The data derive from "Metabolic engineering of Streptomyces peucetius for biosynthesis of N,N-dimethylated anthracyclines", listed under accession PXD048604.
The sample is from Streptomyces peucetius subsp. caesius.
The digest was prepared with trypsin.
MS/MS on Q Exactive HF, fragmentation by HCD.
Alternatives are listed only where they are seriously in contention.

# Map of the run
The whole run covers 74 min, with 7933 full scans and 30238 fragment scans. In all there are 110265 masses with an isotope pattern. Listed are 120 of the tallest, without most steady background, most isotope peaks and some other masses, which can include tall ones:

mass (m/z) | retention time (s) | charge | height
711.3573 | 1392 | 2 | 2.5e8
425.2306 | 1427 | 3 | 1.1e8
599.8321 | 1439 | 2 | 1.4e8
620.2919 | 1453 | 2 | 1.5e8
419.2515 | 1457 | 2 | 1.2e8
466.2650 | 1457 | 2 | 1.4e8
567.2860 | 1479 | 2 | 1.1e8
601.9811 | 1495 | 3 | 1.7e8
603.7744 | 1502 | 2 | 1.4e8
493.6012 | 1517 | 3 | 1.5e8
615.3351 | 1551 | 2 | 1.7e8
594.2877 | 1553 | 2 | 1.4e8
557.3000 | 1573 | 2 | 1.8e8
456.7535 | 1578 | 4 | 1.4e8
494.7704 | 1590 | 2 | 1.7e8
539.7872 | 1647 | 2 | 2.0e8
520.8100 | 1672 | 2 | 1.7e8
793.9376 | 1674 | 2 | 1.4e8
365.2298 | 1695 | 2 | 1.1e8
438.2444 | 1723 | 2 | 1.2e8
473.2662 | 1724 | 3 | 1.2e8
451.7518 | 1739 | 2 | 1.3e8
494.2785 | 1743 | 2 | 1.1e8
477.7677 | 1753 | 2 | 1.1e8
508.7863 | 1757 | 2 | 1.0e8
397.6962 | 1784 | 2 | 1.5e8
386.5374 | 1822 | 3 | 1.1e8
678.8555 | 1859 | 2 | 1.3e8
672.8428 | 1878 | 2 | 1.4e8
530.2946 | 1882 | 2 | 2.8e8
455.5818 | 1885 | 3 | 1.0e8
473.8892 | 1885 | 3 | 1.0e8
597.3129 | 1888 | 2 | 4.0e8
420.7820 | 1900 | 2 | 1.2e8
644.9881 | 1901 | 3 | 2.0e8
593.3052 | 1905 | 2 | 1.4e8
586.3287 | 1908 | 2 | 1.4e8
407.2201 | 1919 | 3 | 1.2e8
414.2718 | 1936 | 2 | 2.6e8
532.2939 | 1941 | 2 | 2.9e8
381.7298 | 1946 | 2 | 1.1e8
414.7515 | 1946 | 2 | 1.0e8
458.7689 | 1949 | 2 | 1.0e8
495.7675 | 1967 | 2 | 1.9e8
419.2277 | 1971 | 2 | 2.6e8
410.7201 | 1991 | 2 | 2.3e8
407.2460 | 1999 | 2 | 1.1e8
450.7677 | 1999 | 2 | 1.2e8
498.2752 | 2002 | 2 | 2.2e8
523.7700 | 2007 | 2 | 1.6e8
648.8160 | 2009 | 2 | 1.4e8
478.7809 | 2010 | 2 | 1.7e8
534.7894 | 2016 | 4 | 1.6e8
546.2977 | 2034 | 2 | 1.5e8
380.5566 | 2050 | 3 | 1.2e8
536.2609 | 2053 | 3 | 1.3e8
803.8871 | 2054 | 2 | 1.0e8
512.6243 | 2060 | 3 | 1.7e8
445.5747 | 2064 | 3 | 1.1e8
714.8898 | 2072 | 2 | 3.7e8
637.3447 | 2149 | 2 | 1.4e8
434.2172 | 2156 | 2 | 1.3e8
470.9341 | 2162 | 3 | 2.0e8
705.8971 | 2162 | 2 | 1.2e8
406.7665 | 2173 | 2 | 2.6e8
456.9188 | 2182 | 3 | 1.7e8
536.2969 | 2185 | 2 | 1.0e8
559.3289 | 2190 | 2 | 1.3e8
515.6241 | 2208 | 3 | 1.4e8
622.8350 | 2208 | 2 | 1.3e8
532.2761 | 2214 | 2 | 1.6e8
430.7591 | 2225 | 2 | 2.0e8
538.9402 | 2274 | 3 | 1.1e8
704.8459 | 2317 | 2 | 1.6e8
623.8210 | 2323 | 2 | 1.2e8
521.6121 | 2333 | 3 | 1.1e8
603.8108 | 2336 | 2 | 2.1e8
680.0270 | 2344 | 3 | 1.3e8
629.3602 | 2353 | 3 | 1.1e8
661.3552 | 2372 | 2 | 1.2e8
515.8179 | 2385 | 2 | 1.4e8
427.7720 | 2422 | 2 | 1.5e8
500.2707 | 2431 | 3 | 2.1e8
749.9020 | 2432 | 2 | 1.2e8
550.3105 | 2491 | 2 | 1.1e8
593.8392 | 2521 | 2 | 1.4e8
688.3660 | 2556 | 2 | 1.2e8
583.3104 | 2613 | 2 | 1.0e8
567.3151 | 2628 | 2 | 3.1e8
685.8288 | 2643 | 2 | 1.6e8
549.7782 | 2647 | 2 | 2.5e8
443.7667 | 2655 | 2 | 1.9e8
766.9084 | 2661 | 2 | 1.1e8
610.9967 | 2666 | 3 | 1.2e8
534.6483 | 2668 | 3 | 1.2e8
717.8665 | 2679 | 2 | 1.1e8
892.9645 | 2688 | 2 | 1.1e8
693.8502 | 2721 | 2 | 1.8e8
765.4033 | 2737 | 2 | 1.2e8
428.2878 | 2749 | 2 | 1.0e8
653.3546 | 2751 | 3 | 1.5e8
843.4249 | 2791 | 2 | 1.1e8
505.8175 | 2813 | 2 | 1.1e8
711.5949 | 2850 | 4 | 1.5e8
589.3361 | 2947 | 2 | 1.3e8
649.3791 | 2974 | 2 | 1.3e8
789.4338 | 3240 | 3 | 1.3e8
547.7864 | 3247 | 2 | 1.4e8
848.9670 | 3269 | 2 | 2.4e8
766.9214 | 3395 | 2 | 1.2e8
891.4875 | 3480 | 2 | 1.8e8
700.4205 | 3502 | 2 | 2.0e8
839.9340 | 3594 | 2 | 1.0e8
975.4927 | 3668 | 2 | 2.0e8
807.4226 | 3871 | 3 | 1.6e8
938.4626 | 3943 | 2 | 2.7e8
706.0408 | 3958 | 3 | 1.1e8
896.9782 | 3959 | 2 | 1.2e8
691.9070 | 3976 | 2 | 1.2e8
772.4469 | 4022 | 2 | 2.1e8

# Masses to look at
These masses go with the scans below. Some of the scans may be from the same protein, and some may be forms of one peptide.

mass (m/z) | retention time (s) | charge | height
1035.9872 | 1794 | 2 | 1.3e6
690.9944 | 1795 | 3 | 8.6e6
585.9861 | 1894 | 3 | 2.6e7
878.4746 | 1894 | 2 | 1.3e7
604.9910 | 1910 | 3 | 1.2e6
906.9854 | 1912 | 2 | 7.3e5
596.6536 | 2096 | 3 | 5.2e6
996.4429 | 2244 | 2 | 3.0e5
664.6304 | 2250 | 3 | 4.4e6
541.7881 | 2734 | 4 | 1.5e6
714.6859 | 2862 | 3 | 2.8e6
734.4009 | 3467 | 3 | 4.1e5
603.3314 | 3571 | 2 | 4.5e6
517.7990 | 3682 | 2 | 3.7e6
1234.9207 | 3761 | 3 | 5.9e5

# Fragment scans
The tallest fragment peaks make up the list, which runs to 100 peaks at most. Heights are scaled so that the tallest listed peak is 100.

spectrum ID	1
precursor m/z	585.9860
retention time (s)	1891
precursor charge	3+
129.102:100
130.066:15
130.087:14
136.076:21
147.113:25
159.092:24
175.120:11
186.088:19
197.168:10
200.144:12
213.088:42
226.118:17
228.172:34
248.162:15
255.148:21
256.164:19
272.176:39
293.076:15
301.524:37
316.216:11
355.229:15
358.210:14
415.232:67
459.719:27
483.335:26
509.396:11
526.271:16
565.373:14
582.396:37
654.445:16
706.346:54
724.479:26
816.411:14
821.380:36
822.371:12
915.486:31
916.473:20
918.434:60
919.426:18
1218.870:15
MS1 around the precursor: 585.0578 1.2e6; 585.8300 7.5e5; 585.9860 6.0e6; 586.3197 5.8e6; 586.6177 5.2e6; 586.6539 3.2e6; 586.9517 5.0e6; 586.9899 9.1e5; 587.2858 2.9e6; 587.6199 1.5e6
Interpretation: KLIQVAANPDYQGPNK
How sure: confident
Interpreted peaks:
129.102 → y1-H2O
415.232 → y4
918.434 → y8
706.346 → y6
213.088 → internal PD
582.396 → b5
821.380 → y7
459.719 → y8²⁺
483.335 → b4
724.479 → b7
147.113 → y1
136.076 → Imm-Y
186.088 → internal AN
526.271 → y5-NH3
358.210 → y3
130.087 → y1-NH3
565.373 → b5-NH3

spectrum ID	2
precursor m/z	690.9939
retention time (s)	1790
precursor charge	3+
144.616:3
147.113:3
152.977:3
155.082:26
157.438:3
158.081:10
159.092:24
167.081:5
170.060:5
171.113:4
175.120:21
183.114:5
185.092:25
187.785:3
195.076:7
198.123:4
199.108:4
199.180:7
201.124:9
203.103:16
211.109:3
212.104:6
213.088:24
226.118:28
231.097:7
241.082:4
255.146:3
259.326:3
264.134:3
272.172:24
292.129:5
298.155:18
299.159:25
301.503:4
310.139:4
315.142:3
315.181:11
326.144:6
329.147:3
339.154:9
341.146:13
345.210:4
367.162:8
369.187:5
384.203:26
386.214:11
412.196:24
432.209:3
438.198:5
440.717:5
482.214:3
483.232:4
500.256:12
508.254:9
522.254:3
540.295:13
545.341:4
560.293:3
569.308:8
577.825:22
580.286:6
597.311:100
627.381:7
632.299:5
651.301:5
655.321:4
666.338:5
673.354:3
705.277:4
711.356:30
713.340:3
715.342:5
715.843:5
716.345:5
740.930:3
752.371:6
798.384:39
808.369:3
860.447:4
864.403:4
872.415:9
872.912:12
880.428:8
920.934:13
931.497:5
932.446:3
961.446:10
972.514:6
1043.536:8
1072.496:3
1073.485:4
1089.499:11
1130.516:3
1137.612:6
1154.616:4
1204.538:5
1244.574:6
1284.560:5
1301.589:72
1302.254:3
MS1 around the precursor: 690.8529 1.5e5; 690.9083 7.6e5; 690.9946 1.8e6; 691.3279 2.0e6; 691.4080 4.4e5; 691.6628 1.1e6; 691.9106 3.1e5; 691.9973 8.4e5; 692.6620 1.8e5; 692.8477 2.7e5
Interpretation: ETPGAWKPDQYSNPNNPR
How sure: confident
Source protein: Cystathionine beta-synthase (OGH68_14155, A0ABY6I955)
Interpreted peaks:
597.311 → y5
1301.589 → y11
798.384 → y7
711.356 → y6
226.118 → internal PGA
155.082 → internal PG
299.159 → y5²⁺
159.092 → Imm-W
272.172 → y2
412.196 → internal PGAW
213.088 → b2-H2O
175.120 → y1
203.103 → a2
540.295 → internal PGAWK
920.934 → y16²⁺
341.146 → internal PDQ
500.256 → y4
872.912 → y15²⁺ M+1
386.214 → y3
315.181 → internal WK
1089.499 → y9
961.446 → y8
872.415 → y15²⁺
367.162 → b4-H2O
231.097 → b2
326.144 → internal NPN
580.286 → y5-NH3
212.104 → internal NP
752.371 → b7-H2O
716.345 → y12²⁺ M+2
438.198 → b5-H2O
651.301 → y11²⁺
1284.560 → y11-NH3
715.843 → y12²⁺ M+1
369.187 → y3-NH3
292.129 → internal QY
1204.538 → y10
715.342 → y12²⁺
199.108 → internal TP
310.139 → b3-H2O
171.113 → internal TP-CO
483.232 → y4-NH3
1072.496 → y9-NH3
264.134 → internal QY-CO
255.146 → y2-NH3

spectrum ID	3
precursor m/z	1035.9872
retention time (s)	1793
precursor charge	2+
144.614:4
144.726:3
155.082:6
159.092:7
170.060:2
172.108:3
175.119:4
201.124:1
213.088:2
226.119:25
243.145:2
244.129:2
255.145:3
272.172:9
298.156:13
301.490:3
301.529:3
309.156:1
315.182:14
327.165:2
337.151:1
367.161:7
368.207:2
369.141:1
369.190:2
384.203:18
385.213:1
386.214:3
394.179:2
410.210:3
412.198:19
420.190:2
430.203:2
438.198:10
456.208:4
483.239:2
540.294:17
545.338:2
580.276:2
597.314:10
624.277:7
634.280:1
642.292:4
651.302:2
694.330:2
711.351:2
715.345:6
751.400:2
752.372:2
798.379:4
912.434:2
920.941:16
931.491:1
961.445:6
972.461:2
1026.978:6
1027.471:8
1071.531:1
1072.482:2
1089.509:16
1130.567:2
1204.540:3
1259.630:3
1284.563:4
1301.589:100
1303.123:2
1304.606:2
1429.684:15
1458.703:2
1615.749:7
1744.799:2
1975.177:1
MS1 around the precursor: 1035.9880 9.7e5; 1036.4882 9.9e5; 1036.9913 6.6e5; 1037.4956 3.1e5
The same neutral mass as scan 2, at another charge and at about the same time. The peaks in common include scan 2's y7, y8, y9, y10, y11, y11²⁺, y12²⁺ and y16²⁺.
Interpretation: ETPGAWKPDQYSNPNNPR
How sure: confident
Source protein: Cystathionine beta-synthase (OGH68_14155, A0ABY6I955)
Interpreted peaks:
1301.589 → y11
226.119 → internal PGA
412.198 → internal PGAW
540.294 → internal PGAWK
1089.509 → y9
920.941 → y16²⁺
1429.684 → y12
315.182 → internal WK
438.198 → b5-H2O
597.314 → y5
272.172 → y2
1027.471 → p-NH3²⁺
1615.749 → y13
624.277 → b6-H2O
367.161 → b4-H2O
159.092 → Imm-W
155.082 → internal PG
1026.978 → p-H2O²⁺
961.445 → y8
715.345 → y12²⁺
175.119 → y1
456.208 → b5
1284.563 → y11-NH3
642.292 → b6
798.379 → y7
1204.540 → y10
386.214 → y3
255.145 → y2-NH3
1072.482 → y9-NH3
752.372 → b7-H2O
213.088 → b2-H2O
711.351 → y6
369.190 → y3-NH3
368.207 → y3-H2O
912.434 → y16-NH3²⁺
327.165 → internal TPGA
580.276 → y5-NH3
694.330 → y6-NH3
483.239 → y4-NH3
651.302 → y11²⁺

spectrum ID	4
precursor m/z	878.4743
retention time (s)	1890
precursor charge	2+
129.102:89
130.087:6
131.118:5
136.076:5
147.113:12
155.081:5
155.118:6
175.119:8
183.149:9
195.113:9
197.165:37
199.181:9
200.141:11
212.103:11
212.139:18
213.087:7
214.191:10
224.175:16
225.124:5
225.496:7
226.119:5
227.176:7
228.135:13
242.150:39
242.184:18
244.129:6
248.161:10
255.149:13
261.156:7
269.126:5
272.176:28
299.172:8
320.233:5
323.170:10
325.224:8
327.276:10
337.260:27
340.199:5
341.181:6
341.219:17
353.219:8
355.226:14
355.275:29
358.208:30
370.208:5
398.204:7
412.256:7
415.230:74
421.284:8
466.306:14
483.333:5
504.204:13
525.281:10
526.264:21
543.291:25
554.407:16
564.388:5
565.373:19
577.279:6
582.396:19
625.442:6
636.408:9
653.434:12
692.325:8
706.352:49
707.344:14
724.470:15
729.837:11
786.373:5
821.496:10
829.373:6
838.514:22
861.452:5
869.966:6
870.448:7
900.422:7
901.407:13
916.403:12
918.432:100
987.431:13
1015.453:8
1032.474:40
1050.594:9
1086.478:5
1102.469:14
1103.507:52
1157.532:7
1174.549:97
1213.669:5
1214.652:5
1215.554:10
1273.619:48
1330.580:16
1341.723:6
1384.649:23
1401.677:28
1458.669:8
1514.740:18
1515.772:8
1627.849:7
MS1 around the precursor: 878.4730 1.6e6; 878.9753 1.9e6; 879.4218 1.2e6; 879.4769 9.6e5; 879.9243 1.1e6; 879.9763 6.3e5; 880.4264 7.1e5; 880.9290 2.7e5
The same neutral mass as scan 1, at another charge and at about the same time. The peaks in common include scan 1's b4, b5, b7, y1, y3, y4, y6 and y8.
Interpretation: KLIQVAANPDYQGPNK
How sure: confident
Interpreted peaks:
918.432 → y8
1174.549 → y11
129.102 → y1-H2O
415.230 → y4
1103.507 → y10
706.352 → y6
1273.619 → y12
1032.474 → y9
242.150 → internal IQ
358.208 → y3
355.275 → b3
1401.677 → y13
337.260 → b3-H2O
543.291 → y5
1384.649 → y13-NH3
838.514 → b8
526.264 → y5-NH3
582.396 → b5
565.373 → b5-NH3
242.184 → b2
341.219 → internal IQV
224.175 → b2-H2O
554.407 → a5
724.470 → b7
466.306 → b4-NH3
228.135 → internal QV
901.407 → y8-NH3
653.434 → b6
147.113 → y1
212.103 → internal NP
200.141 → internal QV-CO
214.191 → a2
327.276 → a3
821.496 → b8-NH3
1050.594 → b10
199.181 → internal LI-CO
636.408 → b6-NH3
1015.453 → y9-NH3
299.172 → internal QVA
227.176 → internal LI
1627.849 → y15
213.087 → internal PD
398.204 → y4-NH3
412.256 → internal IQVA
261.156 → y2
900.422 → y8-H2O
1157.532 → y11-NH3
869.966 → p-NH3²⁺
1341.723 → b12
130.087 → y1-NH3
341.181 → y3-NH3
244.129 → y2-NH3
625.442 → a6
483.333 → b4
136.076 → Imm-Y
1213.669 → b11
1086.478 → y10-NH3
340.199 → y3-H2O
564.388 → b5-H2O
370.208 → internal QVAA
269.126 → internal GPN
155.081 → internal GP
Probable co-eluting peptide: WLKDIDASHDDDVTK, charge 2, m/z 879.42; its peaks: y2 248.161, y5 577.279, y7 829.373, y8 916.403, y9 987.431, y10 1102.469, y11 1215.554, y12 1330.580, y13 1458.669

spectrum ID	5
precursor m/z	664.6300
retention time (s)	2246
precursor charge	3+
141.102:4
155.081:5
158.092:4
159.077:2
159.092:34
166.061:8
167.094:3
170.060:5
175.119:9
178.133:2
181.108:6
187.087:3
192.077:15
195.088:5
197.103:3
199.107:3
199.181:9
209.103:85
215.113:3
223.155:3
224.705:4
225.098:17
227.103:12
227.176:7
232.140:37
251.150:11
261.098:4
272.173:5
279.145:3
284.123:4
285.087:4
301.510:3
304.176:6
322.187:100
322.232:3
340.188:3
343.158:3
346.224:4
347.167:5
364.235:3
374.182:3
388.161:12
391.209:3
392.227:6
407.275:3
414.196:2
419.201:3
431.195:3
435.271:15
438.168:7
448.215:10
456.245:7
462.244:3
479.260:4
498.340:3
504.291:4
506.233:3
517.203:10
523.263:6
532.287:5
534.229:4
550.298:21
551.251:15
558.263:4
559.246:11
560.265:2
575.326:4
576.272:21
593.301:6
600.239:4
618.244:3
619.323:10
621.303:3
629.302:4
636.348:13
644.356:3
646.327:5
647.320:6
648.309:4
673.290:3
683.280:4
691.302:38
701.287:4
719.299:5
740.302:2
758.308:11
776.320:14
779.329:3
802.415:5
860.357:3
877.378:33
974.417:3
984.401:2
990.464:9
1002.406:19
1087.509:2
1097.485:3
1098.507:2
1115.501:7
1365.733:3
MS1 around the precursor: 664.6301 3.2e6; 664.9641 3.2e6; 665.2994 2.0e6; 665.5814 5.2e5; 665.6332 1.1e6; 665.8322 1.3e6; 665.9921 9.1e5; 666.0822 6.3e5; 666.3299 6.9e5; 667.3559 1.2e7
Interpretation: SHYETTGPELWDQTDGR
How sure: confident
Source protein: Cystathionine beta-synthase (OGH68_14155, A0ABY6I955)
Interpreted peaks:
691.302 → y6
232.140 → y2
159.092 → Imm-W
877.378 → y7
576.272 → y5
1002.406 → b9
225.098 → b2
551.251 → y9-H2O²⁺
776.320 → b7
388.161 → b3
227.103 → internal PE
559.246 → y5-NH3
758.308 → b7-H2O
448.215 → y4
517.203 → b4
175.119 → y1
990.464 → y8
1115.501 → b10
155.081 → internal GP
719.299 → b6
347.167 → y3
600.239 → b5-H2O
158.092 → y1-NH3
284.123 → internal GPE
701.287 → b6-H2O
199.107 → internal PE-CO
197.103 → a2
673.290 → y6-H2O
340.188 → internal PEL
860.357 → y7-NH3
1097.485 → b10-H2O
215.113 → y2-NH3
974.417 → a9
1087.509 → a10
159.077 → internal TG
984.401 → b9-H2O

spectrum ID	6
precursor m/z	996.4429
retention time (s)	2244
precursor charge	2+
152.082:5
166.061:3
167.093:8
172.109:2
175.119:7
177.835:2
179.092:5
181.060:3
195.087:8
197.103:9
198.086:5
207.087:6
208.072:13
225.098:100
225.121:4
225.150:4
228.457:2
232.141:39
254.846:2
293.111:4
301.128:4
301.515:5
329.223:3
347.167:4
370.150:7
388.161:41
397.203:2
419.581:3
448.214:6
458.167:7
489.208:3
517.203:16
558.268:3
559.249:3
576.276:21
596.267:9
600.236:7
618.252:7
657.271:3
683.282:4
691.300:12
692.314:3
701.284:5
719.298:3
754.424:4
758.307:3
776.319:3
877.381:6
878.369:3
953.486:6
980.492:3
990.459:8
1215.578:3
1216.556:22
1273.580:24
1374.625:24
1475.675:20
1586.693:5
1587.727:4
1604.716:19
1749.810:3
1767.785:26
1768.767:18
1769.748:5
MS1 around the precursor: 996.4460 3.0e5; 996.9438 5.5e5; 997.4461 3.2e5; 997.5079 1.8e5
Same neutral mass as scan 5, at another charge and at about the same time. Recurring here: scan 5's y1, y2, y3, y4, y5, y6, y7 and y8.
Interpretation: SHYETTGPELWDQTDGR
How sure: confident
Source protein: Cystathionine beta-synthase (OGH68_14155, A0ABY6I955)
Interpreted peaks:
225.098 → b2
388.161 → b3
232.141 → y2
1767.785 → y15
1273.580 → y11
1374.625 → y12
1216.556 → y10
576.276 → y5
1475.675 → y13
1604.716 → y14
517.203 → b4
691.300 → y6
197.103 → a2
990.459 → y8
370.150 → b3-H2O
175.119 → y1
618.252 → b5
600.236 → b5-H2O
207.087 → b2-H2O
448.214 → y4
877.381 → y7
1586.693 → y14-H2O
701.284 → b6-H2O
293.111 → internal YE
347.167 → y3
301.128 → internal HY
558.268 → y5-H2O
758.307 → b7-H2O
489.208 → a4
559.249 → y5-NH3
719.298 → b6
776.319 → b7

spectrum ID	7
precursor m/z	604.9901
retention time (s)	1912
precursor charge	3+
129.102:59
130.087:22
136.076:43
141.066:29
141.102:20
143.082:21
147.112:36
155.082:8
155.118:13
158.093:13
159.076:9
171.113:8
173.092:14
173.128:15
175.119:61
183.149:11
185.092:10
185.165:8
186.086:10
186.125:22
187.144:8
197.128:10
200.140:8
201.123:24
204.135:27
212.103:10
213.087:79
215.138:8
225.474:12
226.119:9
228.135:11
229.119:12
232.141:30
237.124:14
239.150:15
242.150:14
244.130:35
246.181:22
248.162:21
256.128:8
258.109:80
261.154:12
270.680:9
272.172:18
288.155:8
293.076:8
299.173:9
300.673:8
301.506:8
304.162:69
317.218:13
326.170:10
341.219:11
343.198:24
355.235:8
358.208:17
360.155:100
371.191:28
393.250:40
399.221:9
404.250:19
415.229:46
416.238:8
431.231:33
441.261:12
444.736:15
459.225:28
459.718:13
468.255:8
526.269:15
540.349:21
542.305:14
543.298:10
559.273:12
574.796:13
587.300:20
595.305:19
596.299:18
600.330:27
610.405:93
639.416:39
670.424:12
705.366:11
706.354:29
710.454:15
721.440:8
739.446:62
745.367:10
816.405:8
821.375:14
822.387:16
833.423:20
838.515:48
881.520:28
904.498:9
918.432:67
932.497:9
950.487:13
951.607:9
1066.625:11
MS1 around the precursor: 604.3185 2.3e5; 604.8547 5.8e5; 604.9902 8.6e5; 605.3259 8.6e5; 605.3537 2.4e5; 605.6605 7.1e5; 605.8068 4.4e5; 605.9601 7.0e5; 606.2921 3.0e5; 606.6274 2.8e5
Compared with scan 1, the neutral mass is about 57.01 Da heavier. Shared peaks include scan 1's y1, y3, y4, y6, y7, y8 and y8²⁺. Shifted by that mass: that scan's b4 to 540.349, b5 to 639.416.
Interpretation: (+57.02)-KLIQVAANPDYQGPNK
How sure: likely
Also possible: K(+57.02)LIQVAANPDYQGPNK (unlikely)
Interpreted peaks for the leading candidate:
918.432 → y8
129.102 → y1-H2O
415.229 → y4
136.076 → Imm-Y
639.416 → b5
147.112 → y1
244.130 → y2-NH3
706.354 → y6
186.125 → b1
130.087 → y1-NH3
540.349 → b4
141.102 → b2-H2O²⁺
358.208 → y3
710.454 → b6
526.269 → y5-NH3
242.150 → internal VAA
821.375 → y7
459.718 → y8²⁺
261.154 → y2
341.219 → internal IQV
299.173 → internal QVA
270.680 → b4²⁺
355.235 → internal LIQ

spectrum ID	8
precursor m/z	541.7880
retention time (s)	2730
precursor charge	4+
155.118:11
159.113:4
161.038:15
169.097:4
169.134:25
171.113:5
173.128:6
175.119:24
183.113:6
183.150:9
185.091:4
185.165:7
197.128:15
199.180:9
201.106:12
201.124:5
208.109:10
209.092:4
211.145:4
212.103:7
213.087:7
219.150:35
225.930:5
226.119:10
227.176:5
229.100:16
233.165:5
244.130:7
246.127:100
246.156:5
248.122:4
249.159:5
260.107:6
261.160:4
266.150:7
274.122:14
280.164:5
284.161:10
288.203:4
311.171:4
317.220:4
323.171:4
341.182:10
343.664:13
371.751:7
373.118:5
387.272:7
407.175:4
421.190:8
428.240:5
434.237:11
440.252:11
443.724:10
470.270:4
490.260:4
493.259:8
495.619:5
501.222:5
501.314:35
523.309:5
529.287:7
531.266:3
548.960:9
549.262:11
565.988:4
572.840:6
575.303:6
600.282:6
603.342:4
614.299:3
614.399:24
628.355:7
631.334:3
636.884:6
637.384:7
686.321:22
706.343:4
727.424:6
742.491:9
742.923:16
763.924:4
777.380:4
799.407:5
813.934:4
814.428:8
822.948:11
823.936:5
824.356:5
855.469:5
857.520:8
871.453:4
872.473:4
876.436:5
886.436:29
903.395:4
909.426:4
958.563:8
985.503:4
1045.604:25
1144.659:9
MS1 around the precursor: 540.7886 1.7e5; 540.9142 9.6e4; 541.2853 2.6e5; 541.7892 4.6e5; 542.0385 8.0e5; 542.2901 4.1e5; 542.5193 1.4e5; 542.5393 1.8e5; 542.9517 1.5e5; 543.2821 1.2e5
Interpretation: C(+57.02)IFVC(+57.02)PDKVSTDKINVLR
How sure: confident
Source protein: Cystathionine beta-synthase (OGH68_14155, A0ABY6I955)
Interpreted peaks:
246.127 → a2
501.314 → y4
1045.604 → y9
614.399 → y5
175.119 → y1
742.923 → y13²⁺
274.122 → b2
822.948 → y14²⁺
440.252 → internal PDKV
341.182 → internal PDK
742.491 → y6
1144.659 → y10
548.960 → y14³⁺
421.190 → b3
857.520 → y7
814.428 → y14-NH3²⁺
958.563 → y8
637.384 → y11²⁺ M+1
371.751 → y6²⁺
387.272 → y3
572.840 → y10²⁺
636.884 → y11²⁺
373.118 → internal C(+57.02)PD
523.309 → y9²⁺
495.619 → y13³⁺
813.934 → y14-H2O²⁺
288.203 → y2
872.473 → y15²⁺
407.175 → internal FVC(+57.02)

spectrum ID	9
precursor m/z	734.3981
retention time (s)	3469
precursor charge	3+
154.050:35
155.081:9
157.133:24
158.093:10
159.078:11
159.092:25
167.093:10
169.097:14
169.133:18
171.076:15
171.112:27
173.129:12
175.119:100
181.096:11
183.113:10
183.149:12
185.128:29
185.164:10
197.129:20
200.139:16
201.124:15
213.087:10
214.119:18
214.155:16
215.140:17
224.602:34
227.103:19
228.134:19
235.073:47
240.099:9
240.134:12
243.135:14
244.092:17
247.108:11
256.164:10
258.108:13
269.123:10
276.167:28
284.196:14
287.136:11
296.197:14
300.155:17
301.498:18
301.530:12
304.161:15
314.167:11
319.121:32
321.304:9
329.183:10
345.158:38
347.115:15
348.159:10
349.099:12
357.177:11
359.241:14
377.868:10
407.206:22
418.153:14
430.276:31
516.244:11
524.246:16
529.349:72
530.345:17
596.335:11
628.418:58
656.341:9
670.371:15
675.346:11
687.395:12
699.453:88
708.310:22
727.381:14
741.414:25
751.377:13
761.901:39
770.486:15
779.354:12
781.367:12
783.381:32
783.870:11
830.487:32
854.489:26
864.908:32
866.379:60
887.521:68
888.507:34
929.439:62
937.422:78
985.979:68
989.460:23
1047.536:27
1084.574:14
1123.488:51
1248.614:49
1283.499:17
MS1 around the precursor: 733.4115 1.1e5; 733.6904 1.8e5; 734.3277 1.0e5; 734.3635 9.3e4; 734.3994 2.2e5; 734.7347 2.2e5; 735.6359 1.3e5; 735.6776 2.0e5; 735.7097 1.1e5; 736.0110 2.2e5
Interpretation: LAKEEGLLVGGSC(+57.02)GMAVVAALR
How sure: confident
Source protein: Cystathionine beta-synthase (OGH68_14155, A0ABY6I955)
Interpreted peaks:
175.119 → y1
699.453 → y7
529.349 → y5
887.521 → y9
628.418 → y6
1248.614 → y13
830.487 → y8
430.276 → y4
185.128 → b2
1047.536 → y10
854.489 → b8
741.414 → b7
157.133 → a2
214.119 → internal VGG
300.155 → internal EGL
359.241 → y3
284.196 → internal GLL
296.197 → b3-NH3
349.099 → internal C(+57.02)GM
256.164 → internal AAL
329.183 → internal AKE
158.093 → y1-NH3
Probable co-eluting peptide: ALC(+57.02)WASAWDMTR, charge 2, m/z 734.33; its peaks: y2 276.167, b3 345.158, y3 407.206, y5 708.310, y6 779.354, y7 866.379, y8 937.422

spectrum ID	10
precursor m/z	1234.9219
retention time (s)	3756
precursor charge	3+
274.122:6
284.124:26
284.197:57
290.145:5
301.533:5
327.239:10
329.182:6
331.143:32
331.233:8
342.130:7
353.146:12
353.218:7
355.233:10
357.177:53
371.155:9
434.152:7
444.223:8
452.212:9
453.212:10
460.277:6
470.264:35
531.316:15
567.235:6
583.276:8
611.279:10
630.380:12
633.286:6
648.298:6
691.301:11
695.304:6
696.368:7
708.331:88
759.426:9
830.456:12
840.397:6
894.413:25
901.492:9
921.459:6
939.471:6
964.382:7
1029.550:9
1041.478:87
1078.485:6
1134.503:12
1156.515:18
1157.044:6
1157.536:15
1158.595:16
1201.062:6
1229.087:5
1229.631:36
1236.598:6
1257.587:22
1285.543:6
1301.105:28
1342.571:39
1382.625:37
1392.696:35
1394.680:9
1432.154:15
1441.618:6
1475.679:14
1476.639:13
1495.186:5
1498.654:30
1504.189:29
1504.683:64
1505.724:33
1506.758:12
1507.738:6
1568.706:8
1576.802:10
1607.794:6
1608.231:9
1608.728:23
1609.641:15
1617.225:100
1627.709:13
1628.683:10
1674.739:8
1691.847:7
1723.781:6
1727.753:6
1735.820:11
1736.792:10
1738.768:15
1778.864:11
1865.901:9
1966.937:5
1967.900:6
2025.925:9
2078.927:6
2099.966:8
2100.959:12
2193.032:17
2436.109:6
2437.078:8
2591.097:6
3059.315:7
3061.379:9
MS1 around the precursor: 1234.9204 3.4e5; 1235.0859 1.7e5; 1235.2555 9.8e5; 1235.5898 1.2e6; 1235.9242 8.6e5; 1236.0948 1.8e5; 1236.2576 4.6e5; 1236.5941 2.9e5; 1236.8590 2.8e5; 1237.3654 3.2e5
Interpretation: IIGADPEGSVYSGGSGRPYLVEGVGEDFWPSAYDR
How sure: confident
Source protein: Cystathionine beta-synthase (OGH68_14155, A0ABY6I955)
Interpreted peaks:
1617.225 → y30²⁺
708.331 → y6
1041.478 → y8
1504.683 → y28²⁺ M+1
284.197 → b3
357.177 → internal IGAD
1342.571 → y11
1382.625 → y25²⁺
470.264 → b5
1498.654 → y13
1504.189 → y28²⁺
1301.105 → y24²⁺
284.124 → internal ADP
894.413 → y7
1608.728 → y30-NH3²⁺
1257.587 → y23²⁺
1156.515 → y9
1738.768 → y33²⁺
1157.536 → y20²⁺ M+1
1432.154 → y26²⁺
1475.679 → y27²⁺
1627.709 → y14
2100.959 → y18 M+1
691.301 → y6-NH3
327.239 → a4
453.212 → y3
355.233 → b4
611.279 → y5
371.155 → internal PEGS
1608.231 → y30-H2O²⁺
1568.706 → y29²⁺
1674.739 → y31²⁺
2099.966 → y18
696.368 → b7
342.130 → internal DPE
939.471 → b10
1285.543 → y10
1441.618 → y12
921.459 → b10-H2O
1157.044 → y20²⁺
840.397 → b9
633.286 → internal PEGSVY
290.145 → y2
1229.087 → y22²⁺
1495.186 → y28-H2O²⁺

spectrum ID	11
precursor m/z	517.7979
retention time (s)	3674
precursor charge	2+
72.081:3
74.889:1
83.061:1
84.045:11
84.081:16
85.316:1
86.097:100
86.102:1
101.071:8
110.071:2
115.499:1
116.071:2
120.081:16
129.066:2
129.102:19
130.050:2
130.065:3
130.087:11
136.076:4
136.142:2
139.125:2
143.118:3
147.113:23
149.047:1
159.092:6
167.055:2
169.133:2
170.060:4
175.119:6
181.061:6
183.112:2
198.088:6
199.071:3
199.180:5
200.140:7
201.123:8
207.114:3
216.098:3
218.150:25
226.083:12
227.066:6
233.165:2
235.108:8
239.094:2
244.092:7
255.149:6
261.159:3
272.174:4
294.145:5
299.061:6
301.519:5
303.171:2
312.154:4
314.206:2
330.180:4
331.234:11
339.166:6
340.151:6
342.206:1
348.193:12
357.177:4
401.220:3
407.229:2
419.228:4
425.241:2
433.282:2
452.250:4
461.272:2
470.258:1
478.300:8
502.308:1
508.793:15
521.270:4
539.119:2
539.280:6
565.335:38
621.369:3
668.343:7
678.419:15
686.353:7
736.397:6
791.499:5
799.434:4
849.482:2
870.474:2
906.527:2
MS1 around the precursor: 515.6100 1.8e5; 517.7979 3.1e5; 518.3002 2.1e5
Interpretation: QDLLSFLAK
How sure: confident
Source protein: Cystathionine beta-synthase (OGH68_14155, A0ABY6I955)
Interpreted peaks:
86.097 → Imm-L/I
565.335 → y5
218.150 → y2
147.113 → y1
129.102 → y1-H2O
84.081 → Imm-K-NH3
120.081 → Imm-F
508.793 → p-H2O²⁺
678.419 → y6
348.193 → internal LSF
226.083 → b2-H2O
84.045 → Imm-Q-NH3
331.234 → y3
130.087 → y1-NH3
201.123 → y2-NH3
478.300 → y4
101.071 → a1
235.108 → internal SF
200.140 → y2-H2O
686.353 → b6-H2O
244.092 → b2
227.066 → b2-NH3
340.151 → b3-NH3
339.166 → b3-H2O
539.280 → b5-H2O
791.499 → y7
330.180 → internal LSF-H2O
799.434 → b7-H2O
419.228 → internal SFLA
452.250 → b4-H2O
357.177 → b3
207.114 → internal SF-CO
261.159 → internal FL
216.098 → a2
233.165 → internal FL-CO
870.474 → b8-H2O
314.206 → y3-NH3
906.527 → y8
461.272 → y4-NH3
470.258 → b4

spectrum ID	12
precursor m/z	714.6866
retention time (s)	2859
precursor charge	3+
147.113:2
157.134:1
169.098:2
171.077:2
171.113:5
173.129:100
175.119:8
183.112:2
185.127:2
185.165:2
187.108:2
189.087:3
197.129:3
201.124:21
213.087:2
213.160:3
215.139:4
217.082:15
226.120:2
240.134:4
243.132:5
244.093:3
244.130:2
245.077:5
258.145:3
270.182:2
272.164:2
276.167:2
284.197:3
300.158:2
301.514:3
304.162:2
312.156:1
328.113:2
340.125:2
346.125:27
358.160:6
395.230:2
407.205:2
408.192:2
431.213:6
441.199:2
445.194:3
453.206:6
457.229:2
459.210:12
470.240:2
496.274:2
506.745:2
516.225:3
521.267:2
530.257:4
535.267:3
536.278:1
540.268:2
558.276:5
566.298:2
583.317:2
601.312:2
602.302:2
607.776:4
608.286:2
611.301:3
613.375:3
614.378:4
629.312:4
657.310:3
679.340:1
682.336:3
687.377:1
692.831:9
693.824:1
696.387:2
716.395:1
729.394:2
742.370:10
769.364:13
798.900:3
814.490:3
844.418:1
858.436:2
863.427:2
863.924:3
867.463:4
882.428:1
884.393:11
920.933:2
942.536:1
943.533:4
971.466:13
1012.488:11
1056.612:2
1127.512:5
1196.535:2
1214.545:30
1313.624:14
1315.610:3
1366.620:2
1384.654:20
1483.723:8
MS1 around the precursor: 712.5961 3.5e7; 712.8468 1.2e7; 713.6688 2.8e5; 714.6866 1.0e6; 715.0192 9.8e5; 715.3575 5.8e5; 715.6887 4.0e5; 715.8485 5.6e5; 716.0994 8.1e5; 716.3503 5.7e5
Interpretation: TVTDEIVAVSDKDSFQMTR
How sure: confident
Source protein: Cystathionine beta-synthase (OGH68_14155, A0ABY6I955)
Interpreted peaks:
173.129 → a2
1214.545 → y10
346.125 → internal TDE
201.124 → b2
1384.654 → y12
217.082 → internal TD
1313.624 → y11
971.466 → y17²⁺
769.364 → y6
459.210 → internal TDEI
1012.488 → y8
884.393 → y7
742.370 → y13²⁺
692.831 → y12²⁺
175.119 → y1
1483.723 → y13
358.160 → internal DEI
245.077 → internal DE
1127.512 → y9
171.113 → internal VA
243.132 → internal EI
215.139 → internal EI-CO
607.776 → y10²⁺
240.134 → internal AVS-H2O
213.160 → internal IV
284.197 → internal IVA
258.145 → internal AVS
798.900 → y14²⁺
863.924 → y15²⁺ M+1
535.267 → y4
682.336 → y5
657.310 → y11²⁺
189.087 → internal TD-CO
445.194 → internal VTDE
407.205 → y3
506.745 → y8²⁺
863.427 → y15²⁺
276.167 → y2
328.113 → internal TDE-H2O
457.229 → internal DEIV
920.933 → y16²⁺
169.098 → internal VS-H2O
183.112 → b2-H2O
185.165 → internal IV-CO
187.108 → internal VS
1196.535 → y10-H2O
244.130 → internal DK
270.182 → internal VAV

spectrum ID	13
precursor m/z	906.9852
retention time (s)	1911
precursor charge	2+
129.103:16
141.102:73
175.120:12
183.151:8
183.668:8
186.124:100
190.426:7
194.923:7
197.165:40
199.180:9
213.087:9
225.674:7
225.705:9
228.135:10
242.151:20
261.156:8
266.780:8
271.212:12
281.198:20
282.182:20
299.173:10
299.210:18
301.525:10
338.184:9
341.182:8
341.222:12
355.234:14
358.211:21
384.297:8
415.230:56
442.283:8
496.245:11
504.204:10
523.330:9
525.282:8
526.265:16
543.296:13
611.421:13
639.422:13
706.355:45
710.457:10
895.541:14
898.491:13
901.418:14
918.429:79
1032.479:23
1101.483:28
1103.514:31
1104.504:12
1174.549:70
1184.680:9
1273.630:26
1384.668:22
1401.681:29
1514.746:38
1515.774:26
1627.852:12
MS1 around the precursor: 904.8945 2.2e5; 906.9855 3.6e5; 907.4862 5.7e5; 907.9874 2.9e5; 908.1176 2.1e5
Against scan 1, the neutral mass is about 57.02 Da heavier. Recurring here: that scan's y3, y4, y6 and y8. Moved by the same mass: scan 1's b5 to 639.422.
Interpretation: (+57.02)-KLIQVAANPDYQGPNK
How sure: likely
Also possible: K(+57.02)LIQVAANPDYQGPNK (unlikely)
Interpreted peaks for the leading candidate:
186.124 → b1
918.429 → y8
1174.549 → y11
415.230 → y4
706.355 → y6
1514.746 → y14
1103.514 → y10
1401.681 → y13
1273.630 → y12
1032.479 → y9
1384.668 → y13-NH3
358.211 → y3
281.198 → b2-H2O
282.182 → b2-NH3
242.151 → internal IQ
299.210 → b2
129.103 → y1-H2O
526.265 → y5-NH3
355.234 → internal LIQ
895.541 → b8
901.418 → y8-NH3
543.296 → y5
639.422 → b5
341.222 → internal IQV
1627.852 → y15
271.212 → a2
710.457 → b6
228.135 → internal QV
299.173 → internal QVA
213.087 → internal PD
523.330 → b4-NH3
341.182 → y3-NH3
261.156 → y2
384.297 → a3

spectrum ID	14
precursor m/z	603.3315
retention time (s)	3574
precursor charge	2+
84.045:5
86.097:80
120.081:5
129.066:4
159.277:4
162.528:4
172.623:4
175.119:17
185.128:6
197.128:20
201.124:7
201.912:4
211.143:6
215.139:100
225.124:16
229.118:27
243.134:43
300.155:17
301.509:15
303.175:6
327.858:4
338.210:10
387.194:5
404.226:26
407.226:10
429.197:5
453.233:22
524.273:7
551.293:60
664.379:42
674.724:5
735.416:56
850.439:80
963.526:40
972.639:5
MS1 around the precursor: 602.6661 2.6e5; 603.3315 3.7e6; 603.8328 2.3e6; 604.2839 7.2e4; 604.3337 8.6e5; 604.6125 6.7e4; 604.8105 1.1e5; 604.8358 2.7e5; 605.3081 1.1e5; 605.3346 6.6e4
Interpretation: ELLDALFTQR
How sure: confident
Source protein: Cystathionine beta-synthase (OGH68_14155, A0ABY6I955)
Interpreted peaks:
215.139 → a2
850.439 → y7
86.097 → Imm-L/I
551.293 → y4
735.416 → y6
243.134 → b2
664.379 → y5
963.526 → y8
229.118 → internal LD
404.226 → y3
453.233 → b4-H2O
300.155 → internal LDA
175.119 → y1
225.124 → b2-H2O
338.210 → b3-H2O
524.273 → b5-H2O
201.124 → internal LD-CO
303.175 → y2
185.128 → internal AL
387.194 → y3-NH3
120.081 → Imm-F
84.045 → Imm-E-H2O

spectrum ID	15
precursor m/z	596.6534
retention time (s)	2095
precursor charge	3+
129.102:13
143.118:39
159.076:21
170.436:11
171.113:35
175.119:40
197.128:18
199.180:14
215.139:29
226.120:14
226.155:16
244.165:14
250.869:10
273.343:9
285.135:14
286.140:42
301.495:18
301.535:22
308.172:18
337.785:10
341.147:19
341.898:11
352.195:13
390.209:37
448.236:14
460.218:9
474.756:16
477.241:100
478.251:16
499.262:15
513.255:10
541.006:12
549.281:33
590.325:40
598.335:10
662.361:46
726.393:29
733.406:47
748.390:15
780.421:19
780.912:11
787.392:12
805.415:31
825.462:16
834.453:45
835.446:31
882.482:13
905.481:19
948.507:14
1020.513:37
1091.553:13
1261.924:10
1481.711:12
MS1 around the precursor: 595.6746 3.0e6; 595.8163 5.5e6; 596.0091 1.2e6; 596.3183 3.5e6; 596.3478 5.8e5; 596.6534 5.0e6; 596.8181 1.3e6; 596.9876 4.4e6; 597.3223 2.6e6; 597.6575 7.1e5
Interpretation: ITHFVAGVGTGGTISGTGR
How sure: confident
Source protein: Cystathionine beta-synthase (OGH68_14155, A0ABY6I955)
Interpreted peaks:
477.241 → y5
590.325 → y6
175.119 → y1
390.209 → y4
805.415 → y9
215.139 → b2
726.393 → b7
197.128 → b2-H2O
825.462 → b8
748.390 → y8
499.262 → b4
352.195 → b3
882.482 → b9
598.335 → b5
460.218 → y5-NH3

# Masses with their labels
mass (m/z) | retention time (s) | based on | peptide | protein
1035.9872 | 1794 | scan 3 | ETPGAWKPDQYSNPNNPR | Cystathionine beta-synthase (A0ABY6I955)
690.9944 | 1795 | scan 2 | ETPGAWKPDQYSNPNNPR | Cystathionine beta-synthase (A0ABY6I955)
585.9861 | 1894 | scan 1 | KLIQVAANPDYQGPNK | -
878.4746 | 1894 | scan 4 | KLIQVAANPDYQGPNK | -
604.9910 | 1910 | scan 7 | (+57.02)-KLIQVAANPDYQGPNK (site uncertain) | -
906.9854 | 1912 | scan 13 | (+57.02)-KLIQVAANPDYQGPNK (site uncertain) | -
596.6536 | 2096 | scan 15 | ITHFVAGVGTGGTISGTGR | Cystathionine beta-synthase (A0ABY6I955)
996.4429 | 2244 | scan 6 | SHYETTGPELWDQTDGR | Cystathionine beta-synthase (A0ABY6I955)
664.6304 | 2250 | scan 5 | SHYETTGPELWDQTDGR | Cystathionine beta-synthase (A0ABY6I955)
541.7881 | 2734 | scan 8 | C(+57.02)IFVC(+57.02)PDKVSTDKINVLR | Cystathionine beta-synthase (A0ABY6I955)
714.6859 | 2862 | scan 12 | TVTDEIVAVSDKDSFQMTR | Cystathionine beta-synthase (A0ABY6I955)
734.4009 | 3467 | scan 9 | LAKEEGLLVGGSC(+57.02)GMAVVAALR | Cystathionine beta-synthase (A0ABY6I955)
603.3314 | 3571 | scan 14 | ELLDALFTQR | Cystathionine beta-synthase (A0ABY6I955)
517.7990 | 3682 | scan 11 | QDLLSFLAK | Cystathionine beta-synthase (A0ABY6I955)
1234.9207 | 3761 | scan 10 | IIGADPEGSVYSGGSGRPYLVEGVGEDFWPSAYDR | Cystathionine beta-synthase (A0ABY6I955)

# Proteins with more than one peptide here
- Scans 2, 3, 5, 6, 8, 9, 10, 11, 12, 14 and 15: 9 peptides of Cystathionine beta-synthase (OGH68_14155, A0ABY6I955). These scans cover residues 90-107, 138-191, 203-256, 258-279, 389-398 and 450-458 of its 461 residues.